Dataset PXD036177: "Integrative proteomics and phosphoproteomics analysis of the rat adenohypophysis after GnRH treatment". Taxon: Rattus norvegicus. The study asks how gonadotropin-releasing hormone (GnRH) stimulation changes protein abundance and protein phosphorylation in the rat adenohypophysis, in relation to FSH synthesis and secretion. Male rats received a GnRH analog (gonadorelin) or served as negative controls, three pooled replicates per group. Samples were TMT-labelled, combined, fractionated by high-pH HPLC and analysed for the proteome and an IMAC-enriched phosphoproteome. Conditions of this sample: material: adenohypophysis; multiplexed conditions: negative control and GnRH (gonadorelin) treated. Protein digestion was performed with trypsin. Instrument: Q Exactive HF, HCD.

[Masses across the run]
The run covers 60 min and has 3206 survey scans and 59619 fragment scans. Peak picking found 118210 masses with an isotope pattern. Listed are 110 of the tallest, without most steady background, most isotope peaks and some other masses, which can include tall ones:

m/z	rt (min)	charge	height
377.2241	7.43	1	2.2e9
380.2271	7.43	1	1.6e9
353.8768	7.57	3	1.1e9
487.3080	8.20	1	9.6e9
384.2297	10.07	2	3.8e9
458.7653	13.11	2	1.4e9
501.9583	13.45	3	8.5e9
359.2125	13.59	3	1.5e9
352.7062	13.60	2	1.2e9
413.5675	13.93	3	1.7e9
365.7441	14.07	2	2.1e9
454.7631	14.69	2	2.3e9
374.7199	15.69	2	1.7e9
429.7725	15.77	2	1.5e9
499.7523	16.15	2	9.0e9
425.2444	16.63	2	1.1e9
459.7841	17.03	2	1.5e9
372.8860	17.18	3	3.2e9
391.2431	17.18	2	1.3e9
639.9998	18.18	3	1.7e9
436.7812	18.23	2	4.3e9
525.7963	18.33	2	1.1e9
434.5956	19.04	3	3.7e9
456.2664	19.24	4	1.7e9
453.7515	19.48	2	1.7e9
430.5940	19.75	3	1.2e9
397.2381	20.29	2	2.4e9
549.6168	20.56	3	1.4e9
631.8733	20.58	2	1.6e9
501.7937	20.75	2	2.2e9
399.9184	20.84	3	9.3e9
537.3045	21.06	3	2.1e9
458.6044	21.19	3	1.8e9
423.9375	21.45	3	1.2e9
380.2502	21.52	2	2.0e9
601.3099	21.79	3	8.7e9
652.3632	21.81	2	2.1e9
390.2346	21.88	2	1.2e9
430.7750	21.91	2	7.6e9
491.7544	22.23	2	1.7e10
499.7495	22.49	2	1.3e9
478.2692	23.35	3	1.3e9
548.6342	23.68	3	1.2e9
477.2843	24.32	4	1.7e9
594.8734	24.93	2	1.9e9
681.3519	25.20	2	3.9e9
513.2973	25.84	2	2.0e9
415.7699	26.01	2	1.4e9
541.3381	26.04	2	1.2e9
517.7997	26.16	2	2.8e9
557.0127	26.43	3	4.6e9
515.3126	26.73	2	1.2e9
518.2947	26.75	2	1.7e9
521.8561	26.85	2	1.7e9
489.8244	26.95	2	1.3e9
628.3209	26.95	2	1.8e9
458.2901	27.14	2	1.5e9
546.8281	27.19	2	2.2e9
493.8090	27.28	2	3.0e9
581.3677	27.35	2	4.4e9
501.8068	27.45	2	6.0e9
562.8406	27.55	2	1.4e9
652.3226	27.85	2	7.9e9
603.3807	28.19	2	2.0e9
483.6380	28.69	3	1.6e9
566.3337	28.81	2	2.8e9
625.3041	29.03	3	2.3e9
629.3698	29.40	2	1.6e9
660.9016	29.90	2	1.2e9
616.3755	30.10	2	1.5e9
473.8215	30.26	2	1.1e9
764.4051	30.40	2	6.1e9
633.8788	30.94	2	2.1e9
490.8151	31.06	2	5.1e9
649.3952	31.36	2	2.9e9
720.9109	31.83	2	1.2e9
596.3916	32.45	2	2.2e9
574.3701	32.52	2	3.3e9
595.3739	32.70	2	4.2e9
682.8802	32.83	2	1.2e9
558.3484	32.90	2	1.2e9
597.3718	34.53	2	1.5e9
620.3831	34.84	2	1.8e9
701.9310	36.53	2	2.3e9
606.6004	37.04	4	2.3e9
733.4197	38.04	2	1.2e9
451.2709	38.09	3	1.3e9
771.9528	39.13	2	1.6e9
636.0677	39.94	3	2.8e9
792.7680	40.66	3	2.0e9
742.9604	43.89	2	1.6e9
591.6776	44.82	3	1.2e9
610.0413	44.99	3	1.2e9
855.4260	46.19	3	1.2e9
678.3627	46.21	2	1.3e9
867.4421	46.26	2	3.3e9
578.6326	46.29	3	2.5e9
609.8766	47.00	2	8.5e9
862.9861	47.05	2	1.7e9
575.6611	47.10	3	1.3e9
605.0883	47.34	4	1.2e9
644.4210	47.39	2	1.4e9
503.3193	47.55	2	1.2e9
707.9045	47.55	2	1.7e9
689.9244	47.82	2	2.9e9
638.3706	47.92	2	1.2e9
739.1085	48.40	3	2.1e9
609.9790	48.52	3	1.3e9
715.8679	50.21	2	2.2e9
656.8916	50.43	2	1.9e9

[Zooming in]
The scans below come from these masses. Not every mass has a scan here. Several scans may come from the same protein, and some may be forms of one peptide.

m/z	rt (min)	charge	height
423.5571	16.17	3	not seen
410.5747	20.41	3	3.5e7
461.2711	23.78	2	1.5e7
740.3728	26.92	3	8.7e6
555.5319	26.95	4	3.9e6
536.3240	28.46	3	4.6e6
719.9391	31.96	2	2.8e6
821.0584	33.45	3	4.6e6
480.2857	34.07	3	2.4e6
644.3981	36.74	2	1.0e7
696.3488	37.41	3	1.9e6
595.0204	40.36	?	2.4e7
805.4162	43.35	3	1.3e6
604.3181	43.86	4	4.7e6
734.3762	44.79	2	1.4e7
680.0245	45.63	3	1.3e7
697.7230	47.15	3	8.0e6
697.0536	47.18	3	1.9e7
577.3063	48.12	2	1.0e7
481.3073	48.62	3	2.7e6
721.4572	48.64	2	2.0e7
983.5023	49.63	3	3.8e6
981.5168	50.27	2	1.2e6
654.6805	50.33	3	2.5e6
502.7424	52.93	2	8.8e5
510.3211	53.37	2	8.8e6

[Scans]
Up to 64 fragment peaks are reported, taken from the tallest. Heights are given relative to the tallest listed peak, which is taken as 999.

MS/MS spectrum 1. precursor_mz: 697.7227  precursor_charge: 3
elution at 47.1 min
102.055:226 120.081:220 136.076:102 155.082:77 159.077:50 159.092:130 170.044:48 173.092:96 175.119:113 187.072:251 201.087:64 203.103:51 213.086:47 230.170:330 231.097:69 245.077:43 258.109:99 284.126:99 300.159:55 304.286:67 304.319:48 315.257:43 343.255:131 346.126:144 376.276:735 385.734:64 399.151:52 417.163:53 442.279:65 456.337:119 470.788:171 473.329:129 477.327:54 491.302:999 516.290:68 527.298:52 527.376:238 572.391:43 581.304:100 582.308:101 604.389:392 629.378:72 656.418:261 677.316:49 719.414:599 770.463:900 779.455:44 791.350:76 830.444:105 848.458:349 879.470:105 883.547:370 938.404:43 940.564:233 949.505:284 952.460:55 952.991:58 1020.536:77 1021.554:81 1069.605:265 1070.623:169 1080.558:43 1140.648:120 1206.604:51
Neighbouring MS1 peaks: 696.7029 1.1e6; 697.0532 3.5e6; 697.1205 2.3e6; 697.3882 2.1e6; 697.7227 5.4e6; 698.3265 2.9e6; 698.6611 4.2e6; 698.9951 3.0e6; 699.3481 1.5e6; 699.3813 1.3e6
Match: [TMT6plex]-ILAENLGEATEDIDK[TMT6plex] picked at isotope +2 [very strong, 99%]
From: Vacuolar protein sorting 13 homolog C (Vps13c, A0A8I5ZMR7)
Peaks accounted for: 491.30 [y2+], 770.46 [b5+], 376.28 [y1+], 719.41 [y4+], 604.39 [y3+], 883.55 [b6+], 848.46 [y5+], 230.17 [cleaved tag], 949.51 [y6+], 1069.61 [b8+], 656.42 [b4+], 187.07 [internal GE], 527.38 [b3+], 940.56 [b7+], 102.06 [imm E], 346.13 [internal TED], 343.26 [b1+], 1140.65 [b9+], 456.34 [b2+], 830.44 [y5-H2O+], 258.11 [internal GEA], 173.09 [internal AT], 1020.54 [y7+], 155.08 [internal AT-H2O], 231.10 [internal TE], 201.09 [internal AE], 417.16 [internal ATED], 203.10 [internal TE-CO], 1206.60 [y9+], 159.08 [internal GE-CO], 213.09 [internal TE-H2O], 245.08 [internal ED], 315.26 [a1+]

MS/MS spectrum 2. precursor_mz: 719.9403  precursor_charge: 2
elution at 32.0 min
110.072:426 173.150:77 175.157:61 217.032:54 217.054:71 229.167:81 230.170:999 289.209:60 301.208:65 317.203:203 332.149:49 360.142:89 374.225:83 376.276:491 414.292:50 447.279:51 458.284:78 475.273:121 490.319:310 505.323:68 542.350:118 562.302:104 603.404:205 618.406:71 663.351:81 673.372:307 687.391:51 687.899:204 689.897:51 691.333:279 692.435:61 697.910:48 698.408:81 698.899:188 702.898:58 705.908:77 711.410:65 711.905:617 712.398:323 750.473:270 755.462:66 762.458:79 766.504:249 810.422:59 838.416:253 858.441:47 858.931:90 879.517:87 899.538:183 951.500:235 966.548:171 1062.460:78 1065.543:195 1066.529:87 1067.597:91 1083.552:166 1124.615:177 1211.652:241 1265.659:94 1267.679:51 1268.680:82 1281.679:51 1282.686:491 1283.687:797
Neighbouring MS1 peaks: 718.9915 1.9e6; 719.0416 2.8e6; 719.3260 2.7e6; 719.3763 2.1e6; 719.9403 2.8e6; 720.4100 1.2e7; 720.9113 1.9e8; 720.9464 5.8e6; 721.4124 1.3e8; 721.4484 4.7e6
Match: no reliable match
Some peaks fit a peptide that may have been co-isolated: [TMT6plex]-SGTSEFLNK[TMT6plex] (2+, m/z 720.91): 374.23 [b2+], 376.28 [y1+], 475.27 [b3+], 490.32 [y2+], 562.30 [b4+], 603.40 [y3+], 750.47 [y4+], 838.42 [b6+], 879.52 [y5+], 951.50 [b7+], 966.55 [y6+], 1065.54 [b8+], 1067.60 [y7+], 1124.62 [y8+]

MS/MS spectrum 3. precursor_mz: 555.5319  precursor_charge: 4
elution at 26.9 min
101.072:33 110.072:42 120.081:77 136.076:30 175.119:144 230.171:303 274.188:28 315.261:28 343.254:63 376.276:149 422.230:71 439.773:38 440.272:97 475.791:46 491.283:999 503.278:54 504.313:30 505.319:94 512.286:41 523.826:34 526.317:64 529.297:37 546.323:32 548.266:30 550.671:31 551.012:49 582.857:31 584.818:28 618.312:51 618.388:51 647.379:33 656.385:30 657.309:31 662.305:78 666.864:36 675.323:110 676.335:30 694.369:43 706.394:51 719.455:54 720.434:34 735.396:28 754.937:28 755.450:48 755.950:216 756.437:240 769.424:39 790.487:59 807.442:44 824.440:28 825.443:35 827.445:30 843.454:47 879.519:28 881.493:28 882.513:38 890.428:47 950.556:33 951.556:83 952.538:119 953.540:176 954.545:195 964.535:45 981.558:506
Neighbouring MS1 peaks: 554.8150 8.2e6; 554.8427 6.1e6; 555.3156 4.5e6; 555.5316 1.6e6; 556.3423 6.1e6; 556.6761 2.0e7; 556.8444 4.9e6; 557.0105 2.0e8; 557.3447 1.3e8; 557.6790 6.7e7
Match: [TMT6plex]-ADSDGPDFQTIHDNTK[TMT6plex] [strong, 90%]
From: Vacuolar protein sorting 13 homolog C (Vps13c, A0A8I5ZMR7)
Peaks accounted for: 230.17 [cleaved tag], 376.28 [y1+], 120.08 [imm F], 422.23 [y5++], 706.39 [y4+], 843.45 [y5+], 110.07 [imm H], 529.30 [y7++], 666.86 [y9++], 825.44 [y5-H2O+], 101.07 [imm Q], 657.31 [b5-H2O+], 584.82 [y8-NH3++]

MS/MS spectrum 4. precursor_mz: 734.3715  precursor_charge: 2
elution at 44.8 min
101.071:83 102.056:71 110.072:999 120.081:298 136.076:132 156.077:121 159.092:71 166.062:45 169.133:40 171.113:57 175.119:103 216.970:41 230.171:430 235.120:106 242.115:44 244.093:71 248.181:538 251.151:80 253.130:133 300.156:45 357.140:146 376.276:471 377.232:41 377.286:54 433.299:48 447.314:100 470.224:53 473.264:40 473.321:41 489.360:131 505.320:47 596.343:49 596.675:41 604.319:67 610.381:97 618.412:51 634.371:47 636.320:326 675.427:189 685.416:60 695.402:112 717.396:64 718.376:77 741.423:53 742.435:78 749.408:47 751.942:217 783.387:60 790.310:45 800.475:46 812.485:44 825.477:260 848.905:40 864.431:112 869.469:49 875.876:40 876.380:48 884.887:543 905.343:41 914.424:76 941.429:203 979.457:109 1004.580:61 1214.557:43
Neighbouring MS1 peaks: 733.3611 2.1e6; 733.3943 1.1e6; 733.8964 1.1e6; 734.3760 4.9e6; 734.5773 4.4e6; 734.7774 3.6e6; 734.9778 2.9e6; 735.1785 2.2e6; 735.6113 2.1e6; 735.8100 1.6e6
Match: [Acetyl]-AQDLEQMYAK[TMT6plex] [strong, 90%]
From: Discs large MAGUK scaffold protein 4 (Dlg4, A0A8I5ZQU2)
Peaks accounted for: 376.28 [y1+], 230.17 [cleaved tag], 357.14 [b3+], 136.08 [imm Y], 447.31 [y2+], 610.38 [y3+], 101.07 [imm Q], 102.06 [imm E], 470.22 [b4+], 741.42 [y4+], 869.47 [y5+], 242.12 [b2+]

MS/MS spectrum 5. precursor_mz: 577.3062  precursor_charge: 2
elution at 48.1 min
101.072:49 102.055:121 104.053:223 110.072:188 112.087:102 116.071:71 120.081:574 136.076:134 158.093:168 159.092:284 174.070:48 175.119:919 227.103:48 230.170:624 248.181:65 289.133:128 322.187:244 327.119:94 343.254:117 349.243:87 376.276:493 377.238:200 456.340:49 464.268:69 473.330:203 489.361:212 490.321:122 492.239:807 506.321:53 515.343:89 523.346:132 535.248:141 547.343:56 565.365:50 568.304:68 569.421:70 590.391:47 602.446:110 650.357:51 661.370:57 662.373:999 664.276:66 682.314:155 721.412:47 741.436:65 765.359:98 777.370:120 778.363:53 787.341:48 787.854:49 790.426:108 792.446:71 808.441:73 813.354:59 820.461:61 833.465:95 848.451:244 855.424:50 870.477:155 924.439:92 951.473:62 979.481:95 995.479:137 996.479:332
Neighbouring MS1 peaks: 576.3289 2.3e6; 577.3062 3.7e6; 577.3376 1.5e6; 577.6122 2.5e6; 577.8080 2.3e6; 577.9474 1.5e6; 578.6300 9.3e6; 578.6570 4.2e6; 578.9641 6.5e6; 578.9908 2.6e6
Match: [TMT6plex]-FLGDWMR [strong, 95%]
From: Wolframin ER transmembrane glycoprotein (Wfs1, E9PT53)
Peaks accounted for: 662.37 [b4+], 175.12 [y1+], 492.24 [y3+], 230.17 [cleaved tag], 120.08 [imm F], 159.09 [imm W], 848.45 [b5+], 104.05 [imm M], 377.24 [b1+], 158.09 [y1-NH3+], 289.13 [y2-NH3+], 490.32 [b2+], 777.37 [y6+], 112.09 [imm R-NH3], 979.48 [b6+], 349.24 [a1+], 568.30 [p-H2O++], 547.34 [b3+]

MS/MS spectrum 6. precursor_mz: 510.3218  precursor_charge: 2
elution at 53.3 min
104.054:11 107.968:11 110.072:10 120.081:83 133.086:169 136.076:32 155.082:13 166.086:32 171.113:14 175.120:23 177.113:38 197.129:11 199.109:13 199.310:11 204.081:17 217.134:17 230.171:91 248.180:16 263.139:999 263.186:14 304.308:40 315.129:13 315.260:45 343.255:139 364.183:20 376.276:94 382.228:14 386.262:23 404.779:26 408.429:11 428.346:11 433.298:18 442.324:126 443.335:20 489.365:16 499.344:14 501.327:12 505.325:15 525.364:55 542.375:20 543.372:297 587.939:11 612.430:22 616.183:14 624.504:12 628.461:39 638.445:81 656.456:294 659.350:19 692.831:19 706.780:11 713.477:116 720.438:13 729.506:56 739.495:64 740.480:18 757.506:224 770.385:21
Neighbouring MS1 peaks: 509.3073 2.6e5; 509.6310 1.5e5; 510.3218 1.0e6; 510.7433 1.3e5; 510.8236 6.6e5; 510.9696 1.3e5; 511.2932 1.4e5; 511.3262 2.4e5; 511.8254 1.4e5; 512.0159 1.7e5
Match: [TMT6plex]-IVTLTPF [very strong, 99%]
From: Vacuolar protein sorting 13 homolog C (Vps13c, A0A8I5ZMR7)
Peaks accounted for: 263.14 [y2+], 543.37 [b3+], 656.46 [b4+], 757.51 [b5+], 343.26 [b1+], 442.32 [b2+], 230.17 [cleaved tag], 120.08 [imm F], 638.45 [b4-H2O+], 739.50 [b5-H2O+], 729.51 [a5+], 525.36 [b3-H2O+], 315.26 [a1+], 628.46 [a4+], 166.09 [y1+], 364.18 [y3+], 171.11 [internal TP-CO], 199.11 [internal TP]

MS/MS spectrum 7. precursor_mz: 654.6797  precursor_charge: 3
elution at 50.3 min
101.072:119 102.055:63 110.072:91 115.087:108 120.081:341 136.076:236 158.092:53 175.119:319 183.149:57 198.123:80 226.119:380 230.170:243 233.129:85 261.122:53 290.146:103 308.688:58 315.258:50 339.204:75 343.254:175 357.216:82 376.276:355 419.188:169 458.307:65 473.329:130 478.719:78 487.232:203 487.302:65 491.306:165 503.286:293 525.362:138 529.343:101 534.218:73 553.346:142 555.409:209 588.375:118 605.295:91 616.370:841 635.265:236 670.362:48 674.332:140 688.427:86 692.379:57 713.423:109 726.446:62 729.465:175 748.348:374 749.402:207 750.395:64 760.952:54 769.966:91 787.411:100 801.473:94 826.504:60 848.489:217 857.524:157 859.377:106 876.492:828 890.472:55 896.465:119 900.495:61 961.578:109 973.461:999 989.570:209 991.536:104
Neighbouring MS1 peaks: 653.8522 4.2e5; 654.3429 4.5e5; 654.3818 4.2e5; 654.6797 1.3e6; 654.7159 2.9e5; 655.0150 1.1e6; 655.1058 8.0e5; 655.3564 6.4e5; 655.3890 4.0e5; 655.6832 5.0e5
Match: [TMT6plex]-LC[Carbamidomethyl]LPYIPQLTDEDR [very strong, 99%]
From: a variant or close relative of EFR3 homolog A (Efr3a, A0ABK0LXL3)
Peaks accounted for: 973.46 [y8+], 616.37 [b3+], 876.49 [b5+], 226.12 [internal PQ], 748.35 [y6+], 175.12 [y1+], 503.29 [b2+], 230.17 [cleaved tag], 136.08 [imm Y], 635.27 [y5+], 848.49 [a5+], 989.57 [b6+], 487.23 [y8++], 343.25 [b1+], 419.19 [y3+], 101.07 [imm Q], 588.38 [a3+], 713.42 [b4+], 961.58 [a6+], 859.38 [y7-NH3+], 290.15 [y2+], 233.13 [internal PY-CO], 198.12 [internal PQ-CO], 478.72 [y8-NH3++], 339.20 [internal IPQ], 534.22 [y4+], 102.06 [imm E], 261.12 [internal PY], 158.09 [y1-NH3+], 315.26 [a1+]

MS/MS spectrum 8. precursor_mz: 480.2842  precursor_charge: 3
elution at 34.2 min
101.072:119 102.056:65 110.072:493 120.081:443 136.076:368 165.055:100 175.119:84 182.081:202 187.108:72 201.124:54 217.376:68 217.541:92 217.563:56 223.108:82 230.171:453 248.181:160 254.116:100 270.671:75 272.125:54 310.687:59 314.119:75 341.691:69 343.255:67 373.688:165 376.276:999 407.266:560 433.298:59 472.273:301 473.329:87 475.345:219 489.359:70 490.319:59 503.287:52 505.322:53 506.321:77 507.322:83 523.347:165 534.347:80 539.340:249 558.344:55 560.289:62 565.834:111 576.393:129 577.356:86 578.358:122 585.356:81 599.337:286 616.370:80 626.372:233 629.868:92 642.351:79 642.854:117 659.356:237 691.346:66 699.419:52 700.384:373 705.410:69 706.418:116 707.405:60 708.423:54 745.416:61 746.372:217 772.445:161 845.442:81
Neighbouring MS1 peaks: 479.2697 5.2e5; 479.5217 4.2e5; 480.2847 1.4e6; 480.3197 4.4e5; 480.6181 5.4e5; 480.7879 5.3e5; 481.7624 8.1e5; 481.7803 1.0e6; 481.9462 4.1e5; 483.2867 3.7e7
Match: [TMT6plex]-NQIDLSYK[TMT6plex] [very strong, 99%]
From: FKBP-associated protein, isoform CRA_a (Glmn, A6KPI8)
Peaks accounted for: 376.28 [y1+], 230.17 [cleaved tag], 700.38 [b4+], 136.08 [imm Y], 472.27 [b2+], 539.34 [y2+], 626.37 [y3+], 101.07 [imm Q], 585.36 [b3+]

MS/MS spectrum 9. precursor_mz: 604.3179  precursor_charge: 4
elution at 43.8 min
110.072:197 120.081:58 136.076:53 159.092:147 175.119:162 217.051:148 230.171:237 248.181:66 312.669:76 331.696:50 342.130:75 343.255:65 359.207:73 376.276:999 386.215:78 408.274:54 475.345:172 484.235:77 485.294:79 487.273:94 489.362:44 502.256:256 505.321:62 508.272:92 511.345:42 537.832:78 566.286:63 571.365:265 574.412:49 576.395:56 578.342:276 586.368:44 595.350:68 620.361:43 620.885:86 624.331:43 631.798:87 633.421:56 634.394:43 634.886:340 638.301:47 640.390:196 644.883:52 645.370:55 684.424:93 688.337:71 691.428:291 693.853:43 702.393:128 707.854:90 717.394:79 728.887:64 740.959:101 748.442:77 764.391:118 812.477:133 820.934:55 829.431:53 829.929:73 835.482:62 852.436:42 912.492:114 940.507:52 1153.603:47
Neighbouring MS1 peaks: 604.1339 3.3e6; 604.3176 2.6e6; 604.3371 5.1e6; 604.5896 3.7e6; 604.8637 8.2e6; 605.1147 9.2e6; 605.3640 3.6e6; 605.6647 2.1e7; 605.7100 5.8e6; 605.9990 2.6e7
Match: [TMT6plex]-LPAEWNVLGTDHTLHDGGPR [very strong, 99%]
From: A-kinase anchor protein 13 (Akap13, F1M3G7)
Peaks accounted for: 230.17 [cleaved tag], 110.07 [imm H], 640.39 [b4+], 175.12 [y1+], 159.09 [imm W], 631.80 [y12++], 386.22 [y4+], 688.34 [y13++], 343.26 [b1+], 940.51 [b6+], 638.30 [y6+], 852.44 [y8+], 511.35 [b3+]

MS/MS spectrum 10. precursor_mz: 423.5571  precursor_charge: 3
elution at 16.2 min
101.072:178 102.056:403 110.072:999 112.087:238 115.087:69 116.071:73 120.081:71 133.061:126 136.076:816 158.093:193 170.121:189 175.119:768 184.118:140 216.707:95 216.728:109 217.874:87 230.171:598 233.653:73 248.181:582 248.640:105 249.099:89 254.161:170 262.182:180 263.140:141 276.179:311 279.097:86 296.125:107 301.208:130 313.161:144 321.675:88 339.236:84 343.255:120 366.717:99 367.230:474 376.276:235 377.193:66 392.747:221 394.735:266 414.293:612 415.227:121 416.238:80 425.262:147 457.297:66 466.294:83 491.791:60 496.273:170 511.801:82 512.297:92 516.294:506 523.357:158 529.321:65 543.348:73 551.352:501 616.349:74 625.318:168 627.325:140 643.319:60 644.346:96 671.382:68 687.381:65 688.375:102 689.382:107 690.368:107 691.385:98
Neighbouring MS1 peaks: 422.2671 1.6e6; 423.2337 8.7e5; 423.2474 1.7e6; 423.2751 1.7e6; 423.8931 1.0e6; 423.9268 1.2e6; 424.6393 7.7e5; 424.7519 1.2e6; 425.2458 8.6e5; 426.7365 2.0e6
Match: [TMT6plex]-HEEQPRPF [strong, 90%]
From: Sorting nexin 25 (Snx25, A0A8I5ZS17)
Peaks accounted for: 110.07 [imm H], 230.17 [cleaved tag], 516.29 [y4+], 367.23 [b1+], 102.06 [imm E], 112.09 [imm R-NH3], 101.07 [imm Q], 496.27 [b2+], 625.32 [b3+], 313.16 [b3++], 263.14 [y2+], 184.12 [b1++], 627.33 [y5-NH3+], 248.64 [b2++], 644.35 [y5+], 339.24 [a1+], 120.08 [imm F], 377.19 [b4++]

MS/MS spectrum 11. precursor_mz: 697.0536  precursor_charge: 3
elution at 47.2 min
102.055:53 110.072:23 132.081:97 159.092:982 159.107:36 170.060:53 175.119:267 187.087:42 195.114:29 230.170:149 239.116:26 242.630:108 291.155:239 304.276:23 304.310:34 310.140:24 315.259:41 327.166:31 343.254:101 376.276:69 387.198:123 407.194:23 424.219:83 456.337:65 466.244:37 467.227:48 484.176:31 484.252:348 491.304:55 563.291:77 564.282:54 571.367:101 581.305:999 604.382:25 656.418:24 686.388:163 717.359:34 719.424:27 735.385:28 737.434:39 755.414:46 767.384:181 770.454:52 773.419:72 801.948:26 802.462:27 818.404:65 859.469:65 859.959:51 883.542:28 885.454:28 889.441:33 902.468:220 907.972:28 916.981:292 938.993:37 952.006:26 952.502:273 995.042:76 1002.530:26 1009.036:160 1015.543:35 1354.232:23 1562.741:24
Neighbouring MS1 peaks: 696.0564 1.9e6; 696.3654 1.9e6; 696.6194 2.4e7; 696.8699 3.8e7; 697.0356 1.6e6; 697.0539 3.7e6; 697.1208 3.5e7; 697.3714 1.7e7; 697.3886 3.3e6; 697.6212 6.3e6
Match: [TMT6plex]-ILAENLGEATEDIDK[TMT6plex] [strong, 90%]
From: Vacuolar protein sorting 13 homolog C (Vps13c, A0A8I5ZMR7)
Peaks accounted for: 230.17 [cleaved tag], 343.25 [b1+], 376.28 [y1+], 456.34 [b2+], 491.30 [y2+], 102.06 [imm E], 770.45 [b5+], 315.26 [a1+], 466.24 [y6-H2O++], 717.36 [y11++], 883.54 [b6+], 719.42 [y4+], 1002.53 [y7-H2O+], 604.38 [y3+], 656.42 [b4+]

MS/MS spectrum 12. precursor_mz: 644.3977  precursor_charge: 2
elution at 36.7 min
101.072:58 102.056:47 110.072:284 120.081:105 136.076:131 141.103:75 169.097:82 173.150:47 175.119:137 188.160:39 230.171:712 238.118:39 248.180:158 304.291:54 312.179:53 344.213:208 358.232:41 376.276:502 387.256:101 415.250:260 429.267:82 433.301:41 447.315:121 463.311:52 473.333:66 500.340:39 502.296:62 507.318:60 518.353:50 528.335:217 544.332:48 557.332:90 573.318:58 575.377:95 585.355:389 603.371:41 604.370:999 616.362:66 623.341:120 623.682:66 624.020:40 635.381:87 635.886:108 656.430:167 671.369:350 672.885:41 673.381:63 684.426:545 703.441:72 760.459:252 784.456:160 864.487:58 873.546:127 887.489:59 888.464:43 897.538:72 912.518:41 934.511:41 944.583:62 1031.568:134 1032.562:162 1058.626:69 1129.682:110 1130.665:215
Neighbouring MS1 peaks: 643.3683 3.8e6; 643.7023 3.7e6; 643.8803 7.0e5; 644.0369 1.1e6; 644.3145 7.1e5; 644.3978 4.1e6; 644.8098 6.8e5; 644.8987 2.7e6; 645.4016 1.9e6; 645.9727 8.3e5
Match: [TMT6plex]-NALGVPMK[TMT6plex] [very strong, 99%]
From: Vacuolar protein sorting 13 homolog C (Vps13c, A0A8I5ZMR7)
Peaks accounted for: 604.37 [y3+], 230.17 [cleaved tag], 684.43 [b5+], 376.28 [y1+], 585.36 [b4+], 415.25 [b2+], 760.46 [y5+], 528.34 [b3+], 344.21 [b1+], 656.43 [a5+], 873.55 [y6+], 635.89 [p-NH3++], 387.26 [a2+], 703.44 [y4+], 944.58 [y7+], 507.32 [y2+], 912.52 [b7+], 500.34 [a3+]

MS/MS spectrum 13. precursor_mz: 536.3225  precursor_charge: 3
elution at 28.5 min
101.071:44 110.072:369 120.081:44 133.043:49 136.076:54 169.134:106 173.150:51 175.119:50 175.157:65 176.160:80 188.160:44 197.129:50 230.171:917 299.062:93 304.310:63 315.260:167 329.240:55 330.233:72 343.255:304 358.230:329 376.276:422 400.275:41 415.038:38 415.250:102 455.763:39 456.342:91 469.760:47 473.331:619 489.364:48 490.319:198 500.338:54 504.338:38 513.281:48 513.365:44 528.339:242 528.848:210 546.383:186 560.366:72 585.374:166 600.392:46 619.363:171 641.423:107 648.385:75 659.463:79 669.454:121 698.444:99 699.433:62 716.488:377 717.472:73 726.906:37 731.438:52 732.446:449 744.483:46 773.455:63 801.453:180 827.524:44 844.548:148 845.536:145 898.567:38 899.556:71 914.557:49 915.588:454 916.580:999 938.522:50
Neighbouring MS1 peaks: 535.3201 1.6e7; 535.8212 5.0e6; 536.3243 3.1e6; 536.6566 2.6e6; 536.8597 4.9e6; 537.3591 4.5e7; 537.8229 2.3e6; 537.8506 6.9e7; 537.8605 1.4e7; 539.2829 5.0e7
Match: [TMT6plex]-QGILC[Carbamidomethyl]HPVPK[TMT6plex] [very strong, 99%]
From: Methyl-CpG binding domain protein 1 (Cfap53, F1M6S6)
Peaks accounted for: 230.17 [cleaved tag], 473.33 [y2+], 376.28 [y1+], 110.07 [imm H], 358.23 [b1+], 528.34 [b3+], 801.45 [b5+], 669.45 [y4+], 641.42 [b4+], 415.25 [b2+], 330.23 [a1+], 773.46 [a5+], 500.34 [a3+], 938.52 [b6+], 133.04 [imm C(cam)], 469.76 [b6++], 101.07 [imm Q]

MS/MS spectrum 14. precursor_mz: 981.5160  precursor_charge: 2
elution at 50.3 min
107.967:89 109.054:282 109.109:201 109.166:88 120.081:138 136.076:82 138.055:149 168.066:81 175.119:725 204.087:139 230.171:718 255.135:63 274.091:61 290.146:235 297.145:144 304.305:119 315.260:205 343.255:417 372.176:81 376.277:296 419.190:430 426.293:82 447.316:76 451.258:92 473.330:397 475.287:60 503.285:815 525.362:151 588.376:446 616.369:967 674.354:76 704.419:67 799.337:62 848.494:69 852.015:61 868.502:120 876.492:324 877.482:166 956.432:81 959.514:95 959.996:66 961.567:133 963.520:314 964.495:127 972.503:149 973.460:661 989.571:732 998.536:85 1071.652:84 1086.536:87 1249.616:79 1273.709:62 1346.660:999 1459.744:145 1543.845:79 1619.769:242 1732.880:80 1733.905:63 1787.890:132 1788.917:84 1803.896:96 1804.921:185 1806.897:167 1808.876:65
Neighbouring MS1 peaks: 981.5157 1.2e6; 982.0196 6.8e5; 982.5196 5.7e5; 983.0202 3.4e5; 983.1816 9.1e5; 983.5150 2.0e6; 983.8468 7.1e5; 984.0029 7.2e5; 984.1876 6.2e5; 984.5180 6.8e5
Same neutral mass as scan 7, at another charge and at about the same time. The peaks in common include scan 7's b2+, b3+, b5+, b6+, y1+, y2+, y3+ and y8+.
Match: [TMT6plex]-LC[Carbamidomethyl]LPYIPQLTDEDR [very strong, 99%]
From: a variant or close relative of EFR3 homolog A (Efr3a, A0ABK0LXL3)
Peaks accounted for: 1346.66 [y11+], 616.37 [b3+], 503.29 [b2+], 989.57 [b6+], 175.12 [y1+], 230.17 [cleaved tag], 973.46 [y8+], 588.38 [a3+], 419.19 [y3+], 343.26 [b1+], 876.49 [b5+], 1619.77 [y13+], 290.15 [y2+], 315.26 [a1+], 972.50 [p-H2O++], 1459.74 [y12+], 1086.54 [y9+], 136.08 [imm Y], 956.43 [y8-NH3+], 1249.62 [y10+], 1543.85 [b11+], 848.49 [a5+], 475.29 [a2+]

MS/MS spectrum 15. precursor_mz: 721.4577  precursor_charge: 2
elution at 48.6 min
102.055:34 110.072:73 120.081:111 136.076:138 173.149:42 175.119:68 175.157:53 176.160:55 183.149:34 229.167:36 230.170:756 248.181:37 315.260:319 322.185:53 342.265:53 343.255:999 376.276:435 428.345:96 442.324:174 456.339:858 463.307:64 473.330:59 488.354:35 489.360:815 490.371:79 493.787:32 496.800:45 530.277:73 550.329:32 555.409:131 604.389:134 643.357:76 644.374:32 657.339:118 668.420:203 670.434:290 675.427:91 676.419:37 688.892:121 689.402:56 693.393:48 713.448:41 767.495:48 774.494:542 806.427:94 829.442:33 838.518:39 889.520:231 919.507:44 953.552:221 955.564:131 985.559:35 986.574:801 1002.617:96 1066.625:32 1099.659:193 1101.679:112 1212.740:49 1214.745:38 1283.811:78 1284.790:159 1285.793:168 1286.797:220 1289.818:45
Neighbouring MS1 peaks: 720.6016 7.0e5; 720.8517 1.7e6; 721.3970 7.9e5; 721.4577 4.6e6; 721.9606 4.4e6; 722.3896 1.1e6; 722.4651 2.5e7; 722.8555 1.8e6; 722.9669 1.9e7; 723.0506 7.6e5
Match: [TMT6plex]-IIPDVADLK[TMT6plex] [very strong, 99%]
From: EFR3 homolog A (Efr3a, A0ABK0LXL3)
Peaks accounted for: 343.26 [b1+], 456.34 [b2+], 489.36 [y2+], 986.57 [y7+], 230.17 [cleaved tag], 774.49 [y5+], 376.28 [y1+], 315.26 [a1+], 889.52 [y6+], 953.55 [b7+], 668.42 [b4+], 1099.66 [y8+], 604.39 [y3+], 428.35 [a2+], 675.43 [y4+], 767.50 [b5+], 838.52 [b6+], 493.79 [y7++], 550.33 [y8++]

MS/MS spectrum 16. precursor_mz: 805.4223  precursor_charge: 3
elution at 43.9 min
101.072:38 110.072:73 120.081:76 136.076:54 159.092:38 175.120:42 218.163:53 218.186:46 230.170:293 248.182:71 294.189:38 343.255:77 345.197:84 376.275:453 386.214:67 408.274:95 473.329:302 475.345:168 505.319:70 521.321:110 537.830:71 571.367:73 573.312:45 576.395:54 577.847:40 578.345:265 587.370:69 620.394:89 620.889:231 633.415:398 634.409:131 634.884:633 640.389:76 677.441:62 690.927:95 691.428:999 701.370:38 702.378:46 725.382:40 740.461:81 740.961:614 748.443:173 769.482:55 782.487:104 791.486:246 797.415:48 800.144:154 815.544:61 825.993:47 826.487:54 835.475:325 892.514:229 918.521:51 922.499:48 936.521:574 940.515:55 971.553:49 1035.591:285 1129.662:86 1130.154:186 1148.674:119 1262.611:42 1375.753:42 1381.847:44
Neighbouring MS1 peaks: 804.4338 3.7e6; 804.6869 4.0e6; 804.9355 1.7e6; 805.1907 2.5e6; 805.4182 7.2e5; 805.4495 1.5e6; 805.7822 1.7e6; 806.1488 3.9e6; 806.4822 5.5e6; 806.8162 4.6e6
The same neutral mass as scan 9, in a different charge state and at about the same time. Shared peaks include that scan's b1+, b4+, b6+, y1+ and y4+.
Match: [TMT6plex]-LPAEWNVLGTDHTLHDGGPR [strong, 90%]
From: A-kinase anchor protein 13 (Akap13, F1M3G7)
Peaks accounted for: 230.17 [cleaved tag], 343.26 [b1+], 640.39 [b4+], 110.07 [imm H], 386.21 [y4+], 940.52 [b6+], 922.50 [b6-H2O+], 175.12 [y1+], 1262.61 [y12+], 159.09 [imm W]

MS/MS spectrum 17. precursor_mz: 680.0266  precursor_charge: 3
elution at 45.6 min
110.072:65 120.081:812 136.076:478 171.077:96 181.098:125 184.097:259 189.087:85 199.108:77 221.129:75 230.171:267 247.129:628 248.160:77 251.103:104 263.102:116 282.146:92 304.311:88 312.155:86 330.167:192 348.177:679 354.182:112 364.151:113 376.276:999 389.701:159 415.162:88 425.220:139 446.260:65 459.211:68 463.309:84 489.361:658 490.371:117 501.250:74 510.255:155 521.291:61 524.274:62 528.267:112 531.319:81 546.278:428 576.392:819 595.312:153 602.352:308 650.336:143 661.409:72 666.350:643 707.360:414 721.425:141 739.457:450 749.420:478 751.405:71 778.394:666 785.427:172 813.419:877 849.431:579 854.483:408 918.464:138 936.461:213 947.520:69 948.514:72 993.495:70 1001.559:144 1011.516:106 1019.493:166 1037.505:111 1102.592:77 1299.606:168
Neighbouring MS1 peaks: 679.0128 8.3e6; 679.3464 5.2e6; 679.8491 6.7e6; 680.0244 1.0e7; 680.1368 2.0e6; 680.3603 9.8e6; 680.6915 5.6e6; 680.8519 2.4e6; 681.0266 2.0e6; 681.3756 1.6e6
Match: [TMT6plex]-GFSEGAASTFDYSLK[TMT6plex] [very strong, 99%]
From: Vacuolar protein sorting 13 homolog C (Vps13c, A0A8I5ZMR7)
Peaks accounted for: 376.28 [y1+], 576.39 [y3+], 120.08 [imm F], 778.39 [b6+], 489.36 [y2+], 666.35 [y10++], 849.43 [b7+], 136.08 [imm Y], 739.46 [y4+], 707.36 [b5+], 854.48 [y5+], 230.17 [cleaved tag], 936.46 [b8+], 1299.61 [b11+], 1019.49 [b9-H2O+], 1001.56 [y6+], 650.34 [b4+], 263.10 [internal FD], 364.15 [internal FSE], 1037.51 [b9+], 251.10 [internal YS], 171.08 [internal ST-H2O], 189.09 [internal ST], 1102.59 [y7+], 521.29 [b3+]

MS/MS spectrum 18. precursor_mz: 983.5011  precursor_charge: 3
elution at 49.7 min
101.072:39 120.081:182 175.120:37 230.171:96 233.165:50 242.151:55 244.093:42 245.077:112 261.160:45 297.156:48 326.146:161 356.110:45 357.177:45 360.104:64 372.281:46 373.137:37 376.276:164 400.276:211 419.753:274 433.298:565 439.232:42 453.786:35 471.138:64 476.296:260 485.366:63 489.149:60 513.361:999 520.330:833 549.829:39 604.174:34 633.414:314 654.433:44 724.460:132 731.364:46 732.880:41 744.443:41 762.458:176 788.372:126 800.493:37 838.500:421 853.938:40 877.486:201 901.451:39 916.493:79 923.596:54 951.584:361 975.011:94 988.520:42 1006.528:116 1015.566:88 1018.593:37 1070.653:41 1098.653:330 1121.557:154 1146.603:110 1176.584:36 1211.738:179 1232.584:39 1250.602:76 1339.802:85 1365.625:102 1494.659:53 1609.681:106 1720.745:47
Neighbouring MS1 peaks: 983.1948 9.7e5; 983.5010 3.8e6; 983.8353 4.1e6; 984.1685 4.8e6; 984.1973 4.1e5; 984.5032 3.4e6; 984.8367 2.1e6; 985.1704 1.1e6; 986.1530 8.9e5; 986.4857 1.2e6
Match: [TMT6plex]-GIIPNNLFLQDEDEDEDELSGK[TMT6plex] [very strong, 99%]
From: Wolframin ER transmembrane glycoprotein (Wfs1, E9PT53)
Peaks accounted for: 513.36 [b3+], 520.33 [y3+], 433.30 [y2+], 838.50 [b6+], 951.58 [b7+], 1098.65 [b8+], 633.41 [y4+], 400.28 [b2+], 877.49 [y6+], 120.08 [imm F], 1211.74 [b9+], 762.46 [y5+], 376.28 [y1+], 326.15 [internal PNN], 1121.56 [y8+], 724.46 [b5+], 1006.53 [y7+], 245.08 [internal DE], 1609.68 [y12+], 1365.63 [y10+], 230.17 [cleaved tag], 1339.80 [b10+], 1250.60 [y9+], 360.10 [internal DED], 485.37 [a3+], 489.15 [internal DEDE], 242.15 [internal LQ], 1494.66 [y11+], 233.17 [internal LF-CO], 372.28 [a2+], 357.18 [internal LQD], 261.16 [internal LF], 439.23 [internal IPNN], 244.09 [internal QD], 988.52 [y7-H2O+], 744.44 [y5-H2O+], 1070.65 [a8+], 101.07 [imm Q], 1232.58 [y9-H2O+], 373.14 [internal QDE]

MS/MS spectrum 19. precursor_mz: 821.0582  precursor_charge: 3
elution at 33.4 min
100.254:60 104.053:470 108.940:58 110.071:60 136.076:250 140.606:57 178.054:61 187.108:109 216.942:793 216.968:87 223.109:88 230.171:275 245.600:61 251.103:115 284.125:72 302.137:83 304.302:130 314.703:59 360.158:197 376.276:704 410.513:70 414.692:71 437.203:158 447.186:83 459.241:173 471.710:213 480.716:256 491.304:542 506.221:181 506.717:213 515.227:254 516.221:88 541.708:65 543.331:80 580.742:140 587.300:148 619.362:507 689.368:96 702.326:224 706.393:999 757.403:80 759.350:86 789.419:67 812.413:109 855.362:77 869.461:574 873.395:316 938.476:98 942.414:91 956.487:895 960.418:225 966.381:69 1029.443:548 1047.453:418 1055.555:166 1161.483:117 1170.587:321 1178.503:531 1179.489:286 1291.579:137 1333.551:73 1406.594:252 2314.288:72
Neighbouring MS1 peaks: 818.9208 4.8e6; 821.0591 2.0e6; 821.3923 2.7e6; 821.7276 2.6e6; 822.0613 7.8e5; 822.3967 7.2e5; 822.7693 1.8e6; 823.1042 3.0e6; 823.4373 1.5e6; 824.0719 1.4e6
Match: [TMT6plex]-NDQDGNSSMIDVSYSQDK[TMT6plex] [very strong, 99%]
From: Vacuolar protein sorting 13 homolog C (Vps13c, A0A8I5ZMR7)
Peaks accounted for: 706.39 [y4+], 956.49 [y6+], 376.28 [y1+], 869.46 [y5+], 1029.44 [b8-H2O+], 491.30 [y2+], 1178.50 [b9+], 619.36 [y3+], 104.05 [imm M], 1047.45 [b8+], 1170.59 [y8+], 873.40 [b6+], 230.17 [cleaved tag], 1406.59 [b11+], 136.08 [imm Y], 960.42 [b7+], 702.33 [b4+], 360.16 [internal MID], 459.24 [b2+], 1055.56 [y7+], 437.20 [internal VSYS], 587.30 [b3+], 1291.58 [b10+], 1161.48 [b9-NH3+], 251.10 [internal SY], 187.11 [internal VS], 938.48 [y6-H2O+], 689.37 [y4-NH3+], 942.41 [b7-H2O+], 223.11 [internal SY-CO], 759.35 [b5+], 302.14 [internal DVS], 284.13 [internal DVS-H2O]

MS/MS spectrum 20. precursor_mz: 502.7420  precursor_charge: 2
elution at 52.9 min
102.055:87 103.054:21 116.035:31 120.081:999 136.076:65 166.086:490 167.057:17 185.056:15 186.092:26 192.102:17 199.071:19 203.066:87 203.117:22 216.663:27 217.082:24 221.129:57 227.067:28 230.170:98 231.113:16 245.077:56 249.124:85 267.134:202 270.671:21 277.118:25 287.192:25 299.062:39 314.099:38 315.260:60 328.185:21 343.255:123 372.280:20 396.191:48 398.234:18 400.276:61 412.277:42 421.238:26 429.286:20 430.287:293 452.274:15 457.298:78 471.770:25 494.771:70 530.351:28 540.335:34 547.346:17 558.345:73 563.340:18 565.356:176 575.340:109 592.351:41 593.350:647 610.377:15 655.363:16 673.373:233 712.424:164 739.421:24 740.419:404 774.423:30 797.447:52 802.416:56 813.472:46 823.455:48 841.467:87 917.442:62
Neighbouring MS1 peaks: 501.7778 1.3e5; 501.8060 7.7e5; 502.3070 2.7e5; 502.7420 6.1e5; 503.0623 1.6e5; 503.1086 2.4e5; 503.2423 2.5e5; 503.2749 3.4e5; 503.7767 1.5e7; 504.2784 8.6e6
Match: none found

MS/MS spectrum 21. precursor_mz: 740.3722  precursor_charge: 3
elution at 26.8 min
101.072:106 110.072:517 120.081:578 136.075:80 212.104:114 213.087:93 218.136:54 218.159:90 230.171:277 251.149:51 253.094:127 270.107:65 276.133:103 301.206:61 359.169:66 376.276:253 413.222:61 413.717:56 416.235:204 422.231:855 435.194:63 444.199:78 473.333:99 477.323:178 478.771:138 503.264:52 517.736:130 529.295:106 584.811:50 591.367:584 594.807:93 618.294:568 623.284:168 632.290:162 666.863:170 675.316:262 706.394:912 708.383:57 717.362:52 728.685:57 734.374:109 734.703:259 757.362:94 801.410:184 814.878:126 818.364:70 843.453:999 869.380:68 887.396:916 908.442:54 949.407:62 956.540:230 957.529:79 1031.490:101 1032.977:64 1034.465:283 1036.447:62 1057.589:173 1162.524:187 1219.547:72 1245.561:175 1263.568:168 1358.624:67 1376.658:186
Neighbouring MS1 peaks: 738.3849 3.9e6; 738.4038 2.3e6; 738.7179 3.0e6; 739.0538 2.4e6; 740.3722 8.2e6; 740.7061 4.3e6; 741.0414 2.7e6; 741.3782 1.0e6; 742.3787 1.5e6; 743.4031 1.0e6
Same neutral mass as scan 3, in a different charge state and at about the same time. Shared peaks include that scan's y1+, y4+, y5+, y5++, y7++ and y9++.
Match: [TMT6plex]-ADSDGPDFQTIHDNTK[TMT6plex] [very strong, 99%]
From: Vacuolar protein sorting 13 homolog C (Vps13c, A0A8I5ZMR7)
Peaks accounted for: 843.45 [y5+], 887.40 [b7+], 706.39 [y4+], 422.23 [y5++], 591.37 [y3+], 120.08 [imm F], 618.29 [b4+], 110.07 [imm H], 1034.47 [b8+], 230.17 [cleaved tag], 675.32 [b5+], 734.70 [p-NH3+++], 376.28 [y1+], 956.54 [y6+], 416.24 [b2+], 1162.52 [b9+], 1376.66 [b11+], 801.41 [y12++], 477.32 [y2+], 1245.56 [b10-H2O+], 1057.59 [y7+], 666.86 [y9++], 1263.57 [b10+], 478.77 [y6++], 253.09 [internal HD], 814.88 [b13++], 734.37 [p-H2O+++], 529.30 [y7++], 101.07 [imm Q], 276.13 [internal FQ], 757.36 [b12++], 213.09 [internal PD], 869.38 [b7-H2O+], 270.11 [internal DGP], 413.22 [y5-H2O++], 301.21 [b1+], 413.72 [y5-NH3++], 503.26 [b3+], 251.15 [internal IH], 584.81 [y8-NH3++]

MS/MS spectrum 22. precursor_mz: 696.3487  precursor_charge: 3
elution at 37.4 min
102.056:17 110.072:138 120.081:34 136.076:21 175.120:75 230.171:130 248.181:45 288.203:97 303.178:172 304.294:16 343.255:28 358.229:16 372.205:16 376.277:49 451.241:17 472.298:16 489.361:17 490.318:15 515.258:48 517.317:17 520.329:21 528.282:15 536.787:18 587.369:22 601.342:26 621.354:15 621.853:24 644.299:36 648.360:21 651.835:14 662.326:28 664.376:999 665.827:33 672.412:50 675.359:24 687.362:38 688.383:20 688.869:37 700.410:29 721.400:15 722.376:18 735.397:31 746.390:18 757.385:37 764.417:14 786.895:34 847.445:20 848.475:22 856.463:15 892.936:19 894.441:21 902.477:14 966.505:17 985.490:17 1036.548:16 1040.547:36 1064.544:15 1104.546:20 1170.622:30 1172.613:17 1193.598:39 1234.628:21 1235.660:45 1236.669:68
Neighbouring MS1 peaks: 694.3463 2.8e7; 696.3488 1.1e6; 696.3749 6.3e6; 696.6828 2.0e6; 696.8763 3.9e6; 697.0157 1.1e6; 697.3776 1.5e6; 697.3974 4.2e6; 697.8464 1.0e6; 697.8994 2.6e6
Match: [TMT6plex]-SSLMSLSEEHLEPDQR [very strong, 99%]
From: A-kinase anchor protein 13 (Akap13, F1M3G7)
Peaks accounted for: 303.18 [y2+], 110.07 [imm H], 230.17 [cleaved tag], 175.12 [y1+], 515.26 [y4+], 1193.60 [b9+], 757.39 [y6+], 644.30 [y5+], 786.90 [b12++], 665.83 [b10++], 735.40 [b5+], 848.48 [b6+], 894.44 [y7+], 648.36 [b4+], 892.94 [b14++], 722.38 [b11++], 517.32 [b3+], 102.06 [imm E], 1064.54 [b8+]

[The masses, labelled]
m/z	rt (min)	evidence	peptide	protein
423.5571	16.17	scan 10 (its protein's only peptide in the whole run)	[TMT6plex]-HEEQPRPF	Snx25 (rests on one peptide)
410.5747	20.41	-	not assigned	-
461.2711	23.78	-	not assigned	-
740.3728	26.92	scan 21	[TMT6plex]-ADSDGPDFQTIHDNTK[TMT6plex]	Vps13c
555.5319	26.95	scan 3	[TMT6plex]-ADSDGPDFQTIHDNTK[TMT6plex]	Vps13c
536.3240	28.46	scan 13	[TMT6plex]-QGILC[Carbamidomethyl]HPVPK[TMT6plex]	Cfap53
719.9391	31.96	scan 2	not assigned	-
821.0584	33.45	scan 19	[TMT6plex]-NDQDGNSSMIDVSYSQDK[TMT6plex]	Vps13c
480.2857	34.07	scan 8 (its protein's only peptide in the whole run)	[TMT6plex]-NQIDLSYK[TMT6plex]	Glmn (rests on one peptide)
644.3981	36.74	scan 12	[TMT6plex]-NALGVPMK[TMT6plex]	Vps13c
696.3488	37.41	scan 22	[TMT6plex]-SSLMSLSEEHLEPDQR	Akap13
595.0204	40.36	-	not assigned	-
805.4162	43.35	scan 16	[TMT6plex]-LPAEWNVLGTDHTLHDGGPR	Akap13
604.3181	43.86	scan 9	[TMT6plex]-LPAEWNVLGTDHTLHDGGPR	Akap13
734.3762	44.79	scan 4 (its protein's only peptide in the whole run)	[Acetyl]-AQDLEQMYAK[TMT6plex]	Dlg4 (rests on one peptide)
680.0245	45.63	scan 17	[TMT6plex]-GFSEGAASTFDYSLK[TMT6plex]	Vps13c
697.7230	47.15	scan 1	[TMT6plex]-ILAENLGEATEDIDK[TMT6plex] picked at isotope +2	Vps13c
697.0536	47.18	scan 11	[TMT6plex]-ILAENLGEATEDIDK[TMT6plex]	Vps13c
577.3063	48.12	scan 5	[TMT6plex]-FLGDWMR	Wfs1
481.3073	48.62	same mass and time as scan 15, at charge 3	[TMT6plex]-IIPDVADLK[TMT6plex]	Efr3a
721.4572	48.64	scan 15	[TMT6plex]-IIPDVADLK[TMT6plex]	Efr3a
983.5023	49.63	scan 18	[TMT6plex]-GIIPNNLFLQDEDEDEDELSGK[TMT6plex]	Wfs1
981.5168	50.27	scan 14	[TMT6plex]-LC[Carbamidomethyl]LPYIPQLTDEDR	a variant or close relative of Efr3a
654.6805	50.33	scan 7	[TMT6plex]-LC[Carbamidomethyl]LPYIPQLTDEDR	a variant or close relative of Efr3a
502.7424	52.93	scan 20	not assigned	-
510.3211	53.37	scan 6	[TMT6plex]-IVTLTPF	Vps13c

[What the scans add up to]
- Scans 1, 3, 6, 11, 12, 17, 19 and 21: 6 peptides of Vacuolar protein sorting 13 homolog C (Vps13c, A0A8I5ZMR7). These scans cover residues 1341-1355, 1488-1503, 1991-2008, 2377-2391, 2400-2407 and 2837-2843 of its 3718 residues.
- Scans 5 and 18: 2 peptides of Wolframin ER transmembrane glycoprotein (Wfs1, E9PT53). These scans cover residues 311-332 and 781-787 of its 943 residues.
- Scans 7, 14 and 15: 2 peptides of EFR3 homolog A (Efr3a, A0ABK0LXL3) or of its close relatives.
- Scans 9, 16 and 22: 2 peptides of A-kinase anchor protein 13 (Akap13, F1M3G7). These scans cover residues 145-164 and 1624-1639 of its 2760 residues.